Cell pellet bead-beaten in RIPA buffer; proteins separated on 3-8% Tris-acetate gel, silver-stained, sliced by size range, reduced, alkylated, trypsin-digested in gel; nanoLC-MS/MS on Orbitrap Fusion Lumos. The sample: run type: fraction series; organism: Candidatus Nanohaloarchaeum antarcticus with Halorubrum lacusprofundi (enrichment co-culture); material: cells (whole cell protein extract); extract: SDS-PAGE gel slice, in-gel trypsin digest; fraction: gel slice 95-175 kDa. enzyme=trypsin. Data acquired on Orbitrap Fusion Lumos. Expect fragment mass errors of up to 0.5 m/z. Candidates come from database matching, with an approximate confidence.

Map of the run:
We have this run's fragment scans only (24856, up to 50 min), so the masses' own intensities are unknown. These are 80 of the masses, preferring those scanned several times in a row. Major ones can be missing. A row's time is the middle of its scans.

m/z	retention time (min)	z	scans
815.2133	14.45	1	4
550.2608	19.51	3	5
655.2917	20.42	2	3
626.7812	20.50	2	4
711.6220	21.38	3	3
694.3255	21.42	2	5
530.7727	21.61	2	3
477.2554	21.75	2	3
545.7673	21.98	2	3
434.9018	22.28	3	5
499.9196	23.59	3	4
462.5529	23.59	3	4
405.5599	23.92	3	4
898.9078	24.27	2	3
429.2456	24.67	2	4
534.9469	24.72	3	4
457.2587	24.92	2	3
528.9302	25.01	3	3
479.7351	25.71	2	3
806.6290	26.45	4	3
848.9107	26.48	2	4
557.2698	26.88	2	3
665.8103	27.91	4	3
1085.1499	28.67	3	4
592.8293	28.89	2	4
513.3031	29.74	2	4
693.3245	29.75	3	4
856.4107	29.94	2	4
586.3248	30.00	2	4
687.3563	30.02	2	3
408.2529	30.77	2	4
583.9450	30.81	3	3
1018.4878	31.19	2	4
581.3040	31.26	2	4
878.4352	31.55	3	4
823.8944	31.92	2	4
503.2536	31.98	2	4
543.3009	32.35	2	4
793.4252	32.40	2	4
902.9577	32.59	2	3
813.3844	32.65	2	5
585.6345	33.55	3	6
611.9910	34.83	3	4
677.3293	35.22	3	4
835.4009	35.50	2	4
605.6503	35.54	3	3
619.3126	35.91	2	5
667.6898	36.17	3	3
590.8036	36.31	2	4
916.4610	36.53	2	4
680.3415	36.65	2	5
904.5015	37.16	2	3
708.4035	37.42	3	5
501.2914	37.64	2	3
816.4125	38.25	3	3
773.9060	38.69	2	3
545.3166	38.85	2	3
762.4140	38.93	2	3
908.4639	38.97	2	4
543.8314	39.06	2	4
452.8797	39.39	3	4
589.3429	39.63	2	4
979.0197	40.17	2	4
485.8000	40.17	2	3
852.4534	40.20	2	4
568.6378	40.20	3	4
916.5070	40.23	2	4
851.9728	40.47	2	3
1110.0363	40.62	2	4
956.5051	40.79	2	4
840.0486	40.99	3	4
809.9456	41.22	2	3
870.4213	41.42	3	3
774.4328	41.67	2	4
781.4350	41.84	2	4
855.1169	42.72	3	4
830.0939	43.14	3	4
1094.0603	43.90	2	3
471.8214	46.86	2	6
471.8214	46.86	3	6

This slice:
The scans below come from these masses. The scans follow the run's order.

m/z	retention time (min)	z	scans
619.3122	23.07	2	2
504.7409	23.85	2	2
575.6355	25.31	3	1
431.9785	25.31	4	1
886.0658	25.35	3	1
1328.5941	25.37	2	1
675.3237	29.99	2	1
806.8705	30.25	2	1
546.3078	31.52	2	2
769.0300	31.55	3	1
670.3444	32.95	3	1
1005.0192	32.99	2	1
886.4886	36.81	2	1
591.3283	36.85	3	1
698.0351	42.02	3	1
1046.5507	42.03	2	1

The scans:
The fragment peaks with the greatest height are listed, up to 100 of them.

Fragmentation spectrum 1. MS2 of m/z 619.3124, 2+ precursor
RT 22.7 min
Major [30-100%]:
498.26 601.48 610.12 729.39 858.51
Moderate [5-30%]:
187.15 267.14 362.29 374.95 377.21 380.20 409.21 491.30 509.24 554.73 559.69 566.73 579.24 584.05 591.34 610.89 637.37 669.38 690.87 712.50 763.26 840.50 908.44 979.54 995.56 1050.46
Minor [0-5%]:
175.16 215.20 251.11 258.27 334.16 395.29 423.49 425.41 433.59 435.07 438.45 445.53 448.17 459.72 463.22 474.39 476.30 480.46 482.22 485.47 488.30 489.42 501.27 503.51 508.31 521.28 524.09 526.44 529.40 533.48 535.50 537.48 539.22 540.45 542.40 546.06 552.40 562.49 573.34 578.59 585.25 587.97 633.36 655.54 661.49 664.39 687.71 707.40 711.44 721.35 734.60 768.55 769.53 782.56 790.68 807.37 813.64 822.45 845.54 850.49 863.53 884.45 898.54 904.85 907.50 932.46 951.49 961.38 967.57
Top hit: EIHEQPESLR
Probability: 0.99
Marked peaks: 175.16 y1 | 215.20 a2 | 362.29 b3-H2O | 380.20 b3 | 491.30 b4-H2O | 498.26 y8^2 | 509.24 b4 | 554.73 y9^2 | 601.48 y5 | 610.12 parent-H2O^2 | 637.37 b5 | 711.44 y6-H2O | 729.39 y6 | 840.50 y7-H2O | 858.51 y7 | 932.46 b8-H2O | 995.56 y8

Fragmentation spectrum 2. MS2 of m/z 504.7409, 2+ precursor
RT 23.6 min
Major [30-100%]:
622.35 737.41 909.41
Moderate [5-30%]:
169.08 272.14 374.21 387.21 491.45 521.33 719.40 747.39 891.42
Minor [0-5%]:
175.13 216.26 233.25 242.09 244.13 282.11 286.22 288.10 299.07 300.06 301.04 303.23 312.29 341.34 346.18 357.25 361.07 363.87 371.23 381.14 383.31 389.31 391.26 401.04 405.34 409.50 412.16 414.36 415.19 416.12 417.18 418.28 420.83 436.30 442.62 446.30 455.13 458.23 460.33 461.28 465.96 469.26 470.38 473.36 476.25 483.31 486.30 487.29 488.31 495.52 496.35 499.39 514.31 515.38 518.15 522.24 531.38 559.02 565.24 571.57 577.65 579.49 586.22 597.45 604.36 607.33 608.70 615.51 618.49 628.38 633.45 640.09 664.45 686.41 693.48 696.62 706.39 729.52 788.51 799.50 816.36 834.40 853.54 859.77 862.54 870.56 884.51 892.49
Top hit: VD(+57.02)DTFAQR
Probability: 0.90
Marked peaks: 175.13 y1 | 272.14 b2 | 303.23 y2 | 374.21 y3 | 387.21 b3 | 455.13 y7^2 | 488.31 b4 | 521.33 y4 | 522.24 y4 13C | 622.35 y5 | 719.40 y6-H2O | 737.41 y6 | 834.40 b7 | 891.42 y7-H2O | 892.49 y7-H2O 13C | 909.41 y7

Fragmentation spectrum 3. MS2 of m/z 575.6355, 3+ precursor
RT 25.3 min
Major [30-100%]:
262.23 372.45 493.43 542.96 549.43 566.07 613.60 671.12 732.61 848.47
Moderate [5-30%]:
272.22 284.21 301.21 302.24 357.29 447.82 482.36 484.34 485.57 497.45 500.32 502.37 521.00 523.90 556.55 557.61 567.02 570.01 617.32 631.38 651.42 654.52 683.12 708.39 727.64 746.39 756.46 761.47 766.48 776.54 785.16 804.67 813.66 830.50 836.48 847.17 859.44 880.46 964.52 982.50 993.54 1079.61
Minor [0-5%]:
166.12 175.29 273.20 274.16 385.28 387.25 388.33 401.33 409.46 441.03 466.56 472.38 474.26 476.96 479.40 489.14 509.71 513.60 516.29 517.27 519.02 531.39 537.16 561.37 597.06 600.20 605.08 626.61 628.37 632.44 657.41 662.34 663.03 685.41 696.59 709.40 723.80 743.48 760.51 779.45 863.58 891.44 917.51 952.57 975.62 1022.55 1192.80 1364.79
Top hit: VGDLDKGAPELRPDSR
Probability: 0.99
Marked peaks: 175.29 y1 | 262.23 y2 | 272.22 b3 | 372.45 y6^2 | 385.28 b4 | 474.26 y4 | 482.36 b5-H2O | 485.57 y8^2 or y13^3 | 500.32 b5 | 521.00 y9^2 | 523.90 y14^3 | 542.96 y15^3 | 549.43 y10^2 | 570.01 parent-H2O^3 | 613.60 y11^2 | 626.61 b12^2 | 628.37 b6 | 671.12 y12^2 | 685.41 b7 | 727.64 y13^2 | 732.61 b14^2 | 743.48 y6 | 756.46 b8 | 785.16 y14^2 | 804.67 y15-H2O^2 | 813.66 y15^2 | 836.48 b9-NH3 | 964.52 b10-H2O | 982.50 b10 | 1079.61 y10-H2O

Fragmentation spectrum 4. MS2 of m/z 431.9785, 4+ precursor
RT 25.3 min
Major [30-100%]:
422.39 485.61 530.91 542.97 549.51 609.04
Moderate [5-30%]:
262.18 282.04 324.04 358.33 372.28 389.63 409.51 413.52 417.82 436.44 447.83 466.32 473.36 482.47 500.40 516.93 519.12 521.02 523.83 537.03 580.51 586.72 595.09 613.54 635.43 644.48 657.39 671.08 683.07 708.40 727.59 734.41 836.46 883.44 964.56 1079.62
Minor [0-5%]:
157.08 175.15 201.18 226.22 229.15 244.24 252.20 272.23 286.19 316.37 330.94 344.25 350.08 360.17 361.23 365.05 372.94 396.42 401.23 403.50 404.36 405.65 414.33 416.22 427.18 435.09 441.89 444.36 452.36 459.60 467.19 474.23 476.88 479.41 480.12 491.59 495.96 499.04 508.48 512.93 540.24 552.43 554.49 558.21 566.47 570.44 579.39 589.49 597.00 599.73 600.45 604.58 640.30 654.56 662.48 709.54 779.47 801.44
Same neutral mass as scan 3, in a different charge state and at about the same time. The peaks in common include that scan's y1, y2, y6^2, y10^2, y11^2, y12^2, y14^3 and y15^3.
Top hit: VGDLDKGAPELRPDSR
Probability: 0.99
Marked peaks: 175.15 y1 | 262.18 y2 | 272.23 b3 | 372.28 y6^2 | 409.51 y11^3 | 485.61 y8^2 or y13^3 | 500.40 b5 | 523.83 y14^3 | 542.97 y15^3 | 549.51 y10^2 | 613.54 y11^2 | 671.08 y12^2 | 836.46 b9-NH3

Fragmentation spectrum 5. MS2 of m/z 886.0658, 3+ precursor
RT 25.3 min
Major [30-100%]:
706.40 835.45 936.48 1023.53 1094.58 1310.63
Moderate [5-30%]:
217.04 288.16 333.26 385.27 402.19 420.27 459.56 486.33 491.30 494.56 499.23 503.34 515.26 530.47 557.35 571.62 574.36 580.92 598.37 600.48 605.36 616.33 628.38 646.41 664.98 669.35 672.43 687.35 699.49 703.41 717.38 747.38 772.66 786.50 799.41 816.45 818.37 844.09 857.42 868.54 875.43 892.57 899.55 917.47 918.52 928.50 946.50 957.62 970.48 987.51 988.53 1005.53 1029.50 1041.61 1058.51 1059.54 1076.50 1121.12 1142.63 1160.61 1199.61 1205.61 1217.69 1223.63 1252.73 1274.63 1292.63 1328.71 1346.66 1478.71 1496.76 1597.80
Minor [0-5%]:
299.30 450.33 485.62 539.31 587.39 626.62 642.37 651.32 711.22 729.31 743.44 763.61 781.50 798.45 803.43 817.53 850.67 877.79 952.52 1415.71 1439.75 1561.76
Top hit: IGGATDTAETAATGESEASTETNASTGR
Probability: 0.99
Marked peaks: 299.30 b4 | 333.26 y3 | 420.27 y4 | 491.30 y5 | 515.26 b6 | 530.47 b12^2 | 580.92 b13^2 | 587.39 y6-H2O | 598.37 b7-H2O | 600.48 b14-H2O^2 | 605.36 y6 | 616.33 b7 | 669.35 b8-H2O | 687.35 b8 | 706.40 y7 | 717.38 b16^2 | 798.45 b9-H2O | 816.45 b9 | 817.53 b9 13C | 818.37 y8-NH3 | 835.45 y8 | 899.55 b10-H2O | 917.47 b10 | 936.48 y9 | 970.48 b11-H2O | 1005.53 y10-H2O | 1023.53 y10 | 1041.61 b12-H2O | 1059.54 b12 | 1076.50 y11-H2O | 1094.58 y11 | 1142.63 b13-H2O | 1160.61 b13 | 1199.61 b14-H2O | 1205.61 y12-H2O | 1217.69 b14 | 1223.63 y12 | 1292.63 y13-H2O | 1310.63 y13 | 1346.66 b15 | 1415.71 b16-H2O | 1439.75 y14 | 1478.71 y15-H2O | 1496.76 y15 | 1597.80 y16

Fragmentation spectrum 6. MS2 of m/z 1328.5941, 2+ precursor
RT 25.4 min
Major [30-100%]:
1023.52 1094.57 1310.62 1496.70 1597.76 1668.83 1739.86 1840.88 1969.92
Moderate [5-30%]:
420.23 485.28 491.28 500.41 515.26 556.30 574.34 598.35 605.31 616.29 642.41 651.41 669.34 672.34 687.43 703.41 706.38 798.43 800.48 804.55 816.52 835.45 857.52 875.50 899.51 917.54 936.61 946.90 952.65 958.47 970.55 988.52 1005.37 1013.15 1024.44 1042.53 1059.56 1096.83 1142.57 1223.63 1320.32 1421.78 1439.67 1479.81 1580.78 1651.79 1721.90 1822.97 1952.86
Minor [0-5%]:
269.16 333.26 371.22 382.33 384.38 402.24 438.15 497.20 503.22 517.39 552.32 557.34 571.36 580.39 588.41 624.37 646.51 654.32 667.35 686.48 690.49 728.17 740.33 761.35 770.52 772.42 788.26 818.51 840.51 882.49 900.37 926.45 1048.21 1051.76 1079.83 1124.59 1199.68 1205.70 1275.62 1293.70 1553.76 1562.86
The same neutral mass as scan 5, at another charge and at about the same time. Shared peaks include scan 5's y9, y10, y11, y12, y13, y14, y15 and y16.
Top hit: IGGATDTAETAATGESEASTETNASTGR
Probability: 0.99
Marked peaks: 333.26 y3 | 382.33 b5-H2O | 402.24 y4-H2O | 420.23 y4 | 491.28 y5 | 497.20 b6-H2O | 515.26 b6 | 598.35 b7-H2O | 605.31 y6 | 616.29 b7 | 669.34 b8-H2O | 687.43 b8 | 706.38 y7 | 798.43 b9-H2O | 816.52 b9 | 818.51 y8-NH3 | 835.45 y8 | 899.51 b10-H2O | 900.37 b10-H2O 13C | 917.54 b10 | 936.61 y9 | 970.55 b11-H2O | 988.52 b11 | 1023.52 y10 | 1024.44 y10 13C | 1042.53 b12-NH3 | 1059.56 b12 | 1094.57 y11 | 1142.57 b13-H2O | 1199.68 b14-H2O | 1223.63 y12 | 1293.70 y13-NH3 | 1310.62 y13 | 1439.67 y14 | 1496.70 y15 | 1562.86 b17 | 1580.78 y16-NH3 | 1597.76 y16 | 1651.79 y17-NH3 | 1668.83 y17 | 1721.90 y18-H2O | 1739.86 y18 | 1840.88 y19 | 1952.86 y20-NH3 | 1969.92 y20

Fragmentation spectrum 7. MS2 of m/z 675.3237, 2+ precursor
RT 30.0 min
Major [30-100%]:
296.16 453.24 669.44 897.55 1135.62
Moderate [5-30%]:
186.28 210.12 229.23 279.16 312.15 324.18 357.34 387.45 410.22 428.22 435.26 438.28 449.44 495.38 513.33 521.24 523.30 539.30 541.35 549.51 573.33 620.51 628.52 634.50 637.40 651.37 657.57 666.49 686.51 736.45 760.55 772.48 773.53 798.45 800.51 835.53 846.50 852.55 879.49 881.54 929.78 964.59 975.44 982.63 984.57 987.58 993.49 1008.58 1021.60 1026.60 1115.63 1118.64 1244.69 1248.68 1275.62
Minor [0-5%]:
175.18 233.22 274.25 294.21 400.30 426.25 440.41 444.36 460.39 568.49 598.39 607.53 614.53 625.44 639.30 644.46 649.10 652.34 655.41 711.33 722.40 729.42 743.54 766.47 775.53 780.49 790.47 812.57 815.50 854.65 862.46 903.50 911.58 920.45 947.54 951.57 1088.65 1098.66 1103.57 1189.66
Top hit: C(+57.02)YEPGDGTLKPI
Probability: 0.99
Marked peaks: 229.23 y2 | 296.16 a2 | 324.18 b2 | 357.34 y3 | 435.26 b3-H2O | 449.44 y9^2 | 453.24 b3 | 628.52 y6 | 722.40 b6 | 743.54 y7 | 800.51 y8 | 862.46 b8-H2O | 879.49 y9-H2O | 897.55 y9 | 975.44 b9-H2O | 993.49 b9 | 1008.58 y10-H2O | 1026.60 y10 | 1103.57 b10-H2O | 1189.66 y11

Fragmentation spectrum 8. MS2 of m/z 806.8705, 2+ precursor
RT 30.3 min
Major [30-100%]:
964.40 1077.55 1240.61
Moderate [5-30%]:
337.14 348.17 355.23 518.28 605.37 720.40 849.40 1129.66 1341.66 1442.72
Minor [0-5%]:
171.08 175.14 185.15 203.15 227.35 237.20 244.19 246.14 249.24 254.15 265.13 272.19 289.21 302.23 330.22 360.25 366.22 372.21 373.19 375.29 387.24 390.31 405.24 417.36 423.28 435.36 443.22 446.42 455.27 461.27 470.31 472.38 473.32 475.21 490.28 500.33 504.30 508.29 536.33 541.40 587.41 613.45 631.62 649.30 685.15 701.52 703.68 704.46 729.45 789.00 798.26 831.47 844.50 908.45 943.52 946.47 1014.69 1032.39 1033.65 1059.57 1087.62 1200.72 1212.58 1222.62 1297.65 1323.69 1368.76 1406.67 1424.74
Top hit: GITTYIDEDTEEAR
Probability: 0.99
Marked peaks: 171.08 b2 | 175.14 y1 | 246.14 y2 | 254.15 b3-H2O | 272.19 b3 | 355.23 b4-H2O | 375.29 y3 | 504.30 y4 | 508.29 a5 | 518.28 b5-H2O | 536.33 b5 | 605.37 y5 | 720.40 y6 | 831.47 y7-H2O | 849.40 y7 | 946.47 y8-H2O | 964.40 y8 | 1059.57 y9-H2O | 1077.55 y9 | 1240.61 y10 | 1323.69 y11-H2O | 1341.66 y11 | 1442.72 y12

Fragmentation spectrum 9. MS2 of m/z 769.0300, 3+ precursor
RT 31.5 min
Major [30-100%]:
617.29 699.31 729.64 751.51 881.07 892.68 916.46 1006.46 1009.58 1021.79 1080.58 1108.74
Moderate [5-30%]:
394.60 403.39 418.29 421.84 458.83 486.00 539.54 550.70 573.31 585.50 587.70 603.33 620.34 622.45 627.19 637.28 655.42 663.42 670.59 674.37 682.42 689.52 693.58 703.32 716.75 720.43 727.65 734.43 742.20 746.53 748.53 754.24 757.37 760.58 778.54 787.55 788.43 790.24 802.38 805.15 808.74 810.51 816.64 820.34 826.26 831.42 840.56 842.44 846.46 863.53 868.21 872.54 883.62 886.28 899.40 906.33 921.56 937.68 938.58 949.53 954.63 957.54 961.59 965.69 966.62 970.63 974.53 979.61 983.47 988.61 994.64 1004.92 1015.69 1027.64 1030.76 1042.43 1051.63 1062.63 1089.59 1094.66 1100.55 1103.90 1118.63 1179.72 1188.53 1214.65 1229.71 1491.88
Top hit: no confident match

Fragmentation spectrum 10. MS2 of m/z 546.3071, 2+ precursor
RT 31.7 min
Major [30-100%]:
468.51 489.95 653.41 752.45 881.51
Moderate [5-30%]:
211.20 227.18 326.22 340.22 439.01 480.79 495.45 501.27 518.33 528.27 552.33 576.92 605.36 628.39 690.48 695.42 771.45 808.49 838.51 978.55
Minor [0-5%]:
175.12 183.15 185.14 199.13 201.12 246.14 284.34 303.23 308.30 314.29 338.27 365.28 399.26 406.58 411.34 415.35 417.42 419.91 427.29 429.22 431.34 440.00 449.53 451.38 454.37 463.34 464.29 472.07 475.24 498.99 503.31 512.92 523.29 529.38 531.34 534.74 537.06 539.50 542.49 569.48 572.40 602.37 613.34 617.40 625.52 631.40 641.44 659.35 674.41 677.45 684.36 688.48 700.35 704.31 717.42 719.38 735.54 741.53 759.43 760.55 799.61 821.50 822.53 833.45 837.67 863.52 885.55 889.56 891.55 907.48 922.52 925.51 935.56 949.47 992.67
Top hit: not identified

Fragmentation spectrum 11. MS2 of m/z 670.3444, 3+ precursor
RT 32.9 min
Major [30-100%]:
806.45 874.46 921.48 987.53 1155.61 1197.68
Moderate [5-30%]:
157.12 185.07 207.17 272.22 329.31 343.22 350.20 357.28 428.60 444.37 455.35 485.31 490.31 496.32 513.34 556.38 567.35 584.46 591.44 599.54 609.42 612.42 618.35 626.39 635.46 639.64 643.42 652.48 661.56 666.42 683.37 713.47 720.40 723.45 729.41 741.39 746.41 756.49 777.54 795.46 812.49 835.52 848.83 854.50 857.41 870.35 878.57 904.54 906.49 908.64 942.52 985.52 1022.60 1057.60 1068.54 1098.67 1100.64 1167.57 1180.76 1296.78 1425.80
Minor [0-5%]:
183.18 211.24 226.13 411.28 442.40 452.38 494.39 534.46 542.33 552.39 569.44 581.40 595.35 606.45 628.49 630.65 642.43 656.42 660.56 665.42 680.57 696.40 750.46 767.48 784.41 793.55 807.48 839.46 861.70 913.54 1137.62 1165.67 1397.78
Top hit: VNELGVAEPLIQQQGEER
Probability: 0.90
Marked peaks: 157.12 y1-H2O | 343.22 b3 | 455.35 b9^2 | 490.31 y4 | 496.32 b5-NH3 | 513.34 b5 | 584.46 a6 | 595.35 b6-NH3 | 599.54 y10^2 | 612.42 b6 | 618.35 y5 | 665.42 b7-H2O | 666.42 b7-NH3 | 683.37 b7 | 696.40 b13^2 | 729.41 y6-NH3 | 746.41 y6 | 777.54 y14^2 | 795.46 b8-NH3 | 812.49 b8 | 857.41 y7-NH3 | 874.46 y7 | 987.53 y8 | 1022.60 b10 | 1100.64 y9 | 1197.68 y10 | 1397.78 y12

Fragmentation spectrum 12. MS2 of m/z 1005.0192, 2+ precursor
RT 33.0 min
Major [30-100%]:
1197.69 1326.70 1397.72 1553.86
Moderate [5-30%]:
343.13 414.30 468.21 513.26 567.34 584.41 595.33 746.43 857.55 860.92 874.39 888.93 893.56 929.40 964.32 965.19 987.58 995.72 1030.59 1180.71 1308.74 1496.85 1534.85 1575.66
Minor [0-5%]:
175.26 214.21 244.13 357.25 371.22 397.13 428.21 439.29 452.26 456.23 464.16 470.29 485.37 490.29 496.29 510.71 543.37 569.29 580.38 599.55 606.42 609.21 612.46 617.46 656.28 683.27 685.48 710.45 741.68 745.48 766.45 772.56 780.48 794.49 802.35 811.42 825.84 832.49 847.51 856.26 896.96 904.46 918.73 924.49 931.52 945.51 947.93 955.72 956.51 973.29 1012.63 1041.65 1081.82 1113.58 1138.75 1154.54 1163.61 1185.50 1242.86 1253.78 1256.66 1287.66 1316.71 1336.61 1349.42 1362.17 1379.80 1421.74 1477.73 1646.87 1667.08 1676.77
The same neutral mass as scan 11, in a different charge state and at about the same time. Recurring here: that scan's b5, b6, y4, y6, y7, y8, y10 and y12.
Top hit: VNELGVAEPLIQQQGEER
Probability: 0.99
Marked peaks: 175.26 y1 | 214.21 b2 | 343.13 b3 | 428.21 a4 | 439.29 b4-NH3 | 456.23 b4 | 485.37 a5 | 490.29 y4 | 496.29 b5-NH3 | 513.26 b5 | 584.41 a6 | 595.33 b6-NH3 | 612.46 b6 | 746.43 y6 | 794.49 b8-H2O | 874.39 y7 | 987.58 y8 | 1180.71 y10-NH3 | 1197.69 y10 | 1308.74 y11-H2O | 1326.70 y11 | 1379.80 y12-H2O | 1397.72 y12 | 1496.85 y13 | 1553.86 y14

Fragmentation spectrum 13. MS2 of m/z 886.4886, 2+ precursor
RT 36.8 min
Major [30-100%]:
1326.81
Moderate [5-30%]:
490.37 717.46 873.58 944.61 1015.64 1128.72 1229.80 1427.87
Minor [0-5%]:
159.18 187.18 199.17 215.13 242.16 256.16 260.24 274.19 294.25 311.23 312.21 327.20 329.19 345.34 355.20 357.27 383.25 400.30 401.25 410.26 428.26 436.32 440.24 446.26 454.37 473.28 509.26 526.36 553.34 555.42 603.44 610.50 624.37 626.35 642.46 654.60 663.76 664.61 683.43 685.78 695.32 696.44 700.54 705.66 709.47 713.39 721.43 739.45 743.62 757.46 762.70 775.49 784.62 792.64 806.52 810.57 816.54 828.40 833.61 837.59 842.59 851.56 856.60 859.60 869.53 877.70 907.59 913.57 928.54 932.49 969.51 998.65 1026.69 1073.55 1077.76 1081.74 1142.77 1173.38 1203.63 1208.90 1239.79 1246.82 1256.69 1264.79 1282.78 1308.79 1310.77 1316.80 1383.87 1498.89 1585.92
Top hit: SVSATPTLAAGVNLPAFR
Probability: 0.99
Marked peaks: 159.18 a2 | 187.18 b2 | 256.16 b3-H2O | 274.19 b3 | 327.20 b4-H2O | 428.26 b5-H2O | 446.26 b5 | 473.28 y4-NH3 | 490.37 y4 | 603.44 y5 | 717.46 y6 | 739.45 b8-H2O | 816.54 y7 | 873.58 y8 | 944.61 y9 | 1015.64 y10 | 1128.72 y11 | 1229.80 y12 | 1308.79 y13-H2O | 1326.81 y13 | 1427.87 y14 | 1498.89 y15 | 1585.92 y16

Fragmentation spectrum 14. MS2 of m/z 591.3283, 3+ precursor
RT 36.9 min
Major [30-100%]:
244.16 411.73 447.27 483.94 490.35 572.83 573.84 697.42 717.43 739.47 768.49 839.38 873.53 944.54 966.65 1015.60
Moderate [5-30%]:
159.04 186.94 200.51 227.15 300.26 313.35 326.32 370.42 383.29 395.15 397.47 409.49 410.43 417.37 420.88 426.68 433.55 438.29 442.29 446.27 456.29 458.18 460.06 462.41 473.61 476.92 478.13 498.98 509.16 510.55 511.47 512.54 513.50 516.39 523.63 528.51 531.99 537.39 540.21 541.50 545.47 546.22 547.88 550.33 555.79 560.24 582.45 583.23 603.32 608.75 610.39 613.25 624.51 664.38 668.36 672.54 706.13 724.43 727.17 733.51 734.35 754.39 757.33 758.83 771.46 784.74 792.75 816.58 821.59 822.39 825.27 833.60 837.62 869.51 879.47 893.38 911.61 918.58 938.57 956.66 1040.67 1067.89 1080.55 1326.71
The same neutral mass as scan 13, at another charge and at about the same time. The peaks in common include that scan's y4, y5, y6, y7, y8, y9, y10 and y13.
Top hit: SVSATPTLAAGVNLPAFR
Probability: 0.99
Marked peaks: 446.27 b5 | 490.35 y4 | 528.51 b12^2 | 603.32 y5 | 717.43 y6 | 739.47 b8-H2O | 816.58 y7 | 873.53 y8 | 938.57 b11-H2O | 944.54 y9 | 1015.60 y10 | 1326.71 y13

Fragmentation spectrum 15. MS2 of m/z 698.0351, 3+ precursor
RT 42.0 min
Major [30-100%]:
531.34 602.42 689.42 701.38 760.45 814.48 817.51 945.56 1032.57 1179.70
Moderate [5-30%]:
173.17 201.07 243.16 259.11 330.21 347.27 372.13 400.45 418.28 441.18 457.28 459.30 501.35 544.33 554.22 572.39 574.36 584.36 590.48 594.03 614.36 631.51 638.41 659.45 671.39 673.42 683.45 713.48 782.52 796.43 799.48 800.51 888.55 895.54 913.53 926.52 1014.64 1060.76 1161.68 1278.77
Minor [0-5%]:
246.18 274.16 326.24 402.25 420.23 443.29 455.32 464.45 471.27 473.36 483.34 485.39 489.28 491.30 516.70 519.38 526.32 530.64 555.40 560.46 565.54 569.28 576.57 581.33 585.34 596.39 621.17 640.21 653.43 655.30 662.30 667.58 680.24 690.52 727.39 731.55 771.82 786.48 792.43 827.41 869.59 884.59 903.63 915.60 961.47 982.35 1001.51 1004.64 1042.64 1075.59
Top hit: SLEELE(+14.02)VVFSGAGASAIATAR
Probability: 0.25
Marked peaks: 173.17 a2 | 201.07 b2 | 246.18 y2 | 347.27 y3 | 418.28 y4 | 459.30 b4 | 473.36 y11^2 | 531.34 y5 | 572.39 b5 | 574.36 b10^2 | 584.36 y6-H2O | 590.48 y13^2 | 602.42 y6 | 638.41 b12^2 | 671.39 y7-H2O | 689.42 y7 | 690.52 y7 13C | 760.45 y8 | 796.43 b7-H2O | 799.48 y9-H2O | 800.51 y9-NH3 | 814.48 b7 | 817.51 y9 | 888.55 y10 | 895.54 b8-H2O | 913.53 b8 | 945.56 y11 | 1014.64 y12-H2O | 1032.57 y12 | 1042.64 b9-H2O | 1060.76 b9 | 1179.70 y13 | 1278.77 y14

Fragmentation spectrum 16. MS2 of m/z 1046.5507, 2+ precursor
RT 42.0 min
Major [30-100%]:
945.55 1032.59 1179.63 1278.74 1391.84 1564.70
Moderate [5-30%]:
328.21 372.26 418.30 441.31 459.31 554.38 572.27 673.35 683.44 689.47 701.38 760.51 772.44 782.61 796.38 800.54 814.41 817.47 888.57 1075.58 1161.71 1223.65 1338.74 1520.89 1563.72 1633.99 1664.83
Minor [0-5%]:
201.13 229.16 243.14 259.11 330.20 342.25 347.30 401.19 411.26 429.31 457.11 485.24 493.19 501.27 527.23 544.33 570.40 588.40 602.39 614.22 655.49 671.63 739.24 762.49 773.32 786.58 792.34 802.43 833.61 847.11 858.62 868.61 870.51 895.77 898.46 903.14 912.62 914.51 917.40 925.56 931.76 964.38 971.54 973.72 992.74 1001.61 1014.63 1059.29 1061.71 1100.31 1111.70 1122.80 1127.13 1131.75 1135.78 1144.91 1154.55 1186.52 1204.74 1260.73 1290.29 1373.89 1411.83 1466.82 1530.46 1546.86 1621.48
Top hit: no confident match

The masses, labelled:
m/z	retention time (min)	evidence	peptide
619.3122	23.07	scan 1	EIHEQPESLR
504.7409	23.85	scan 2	VD(+57.02)DTFAQR
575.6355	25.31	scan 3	VGDLDKGAPELRPDSR
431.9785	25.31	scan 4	VGDLDKGAPELRPDSR
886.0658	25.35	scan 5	IGGATDTAETAATGESEASTETNASTGR
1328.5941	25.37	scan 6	IGGATDTAETAATGESEASTETNASTGR
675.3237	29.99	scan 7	C(+57.02)YEPGDGTLKPI
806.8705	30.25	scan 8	GITTYIDEDTEEAR
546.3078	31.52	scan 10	unknown
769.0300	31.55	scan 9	unknown
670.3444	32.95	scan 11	VNELGVAEPLIQQQGEER
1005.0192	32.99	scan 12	VNELGVAEPLIQQQGEER
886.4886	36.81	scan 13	SVSATPTLAAGVNLPAFR
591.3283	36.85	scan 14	SVSATPTLAAGVNLPAFR
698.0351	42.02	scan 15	SLEELE(+14.02)VVFSGAGASAIATAR (only a guess)
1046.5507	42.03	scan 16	unknown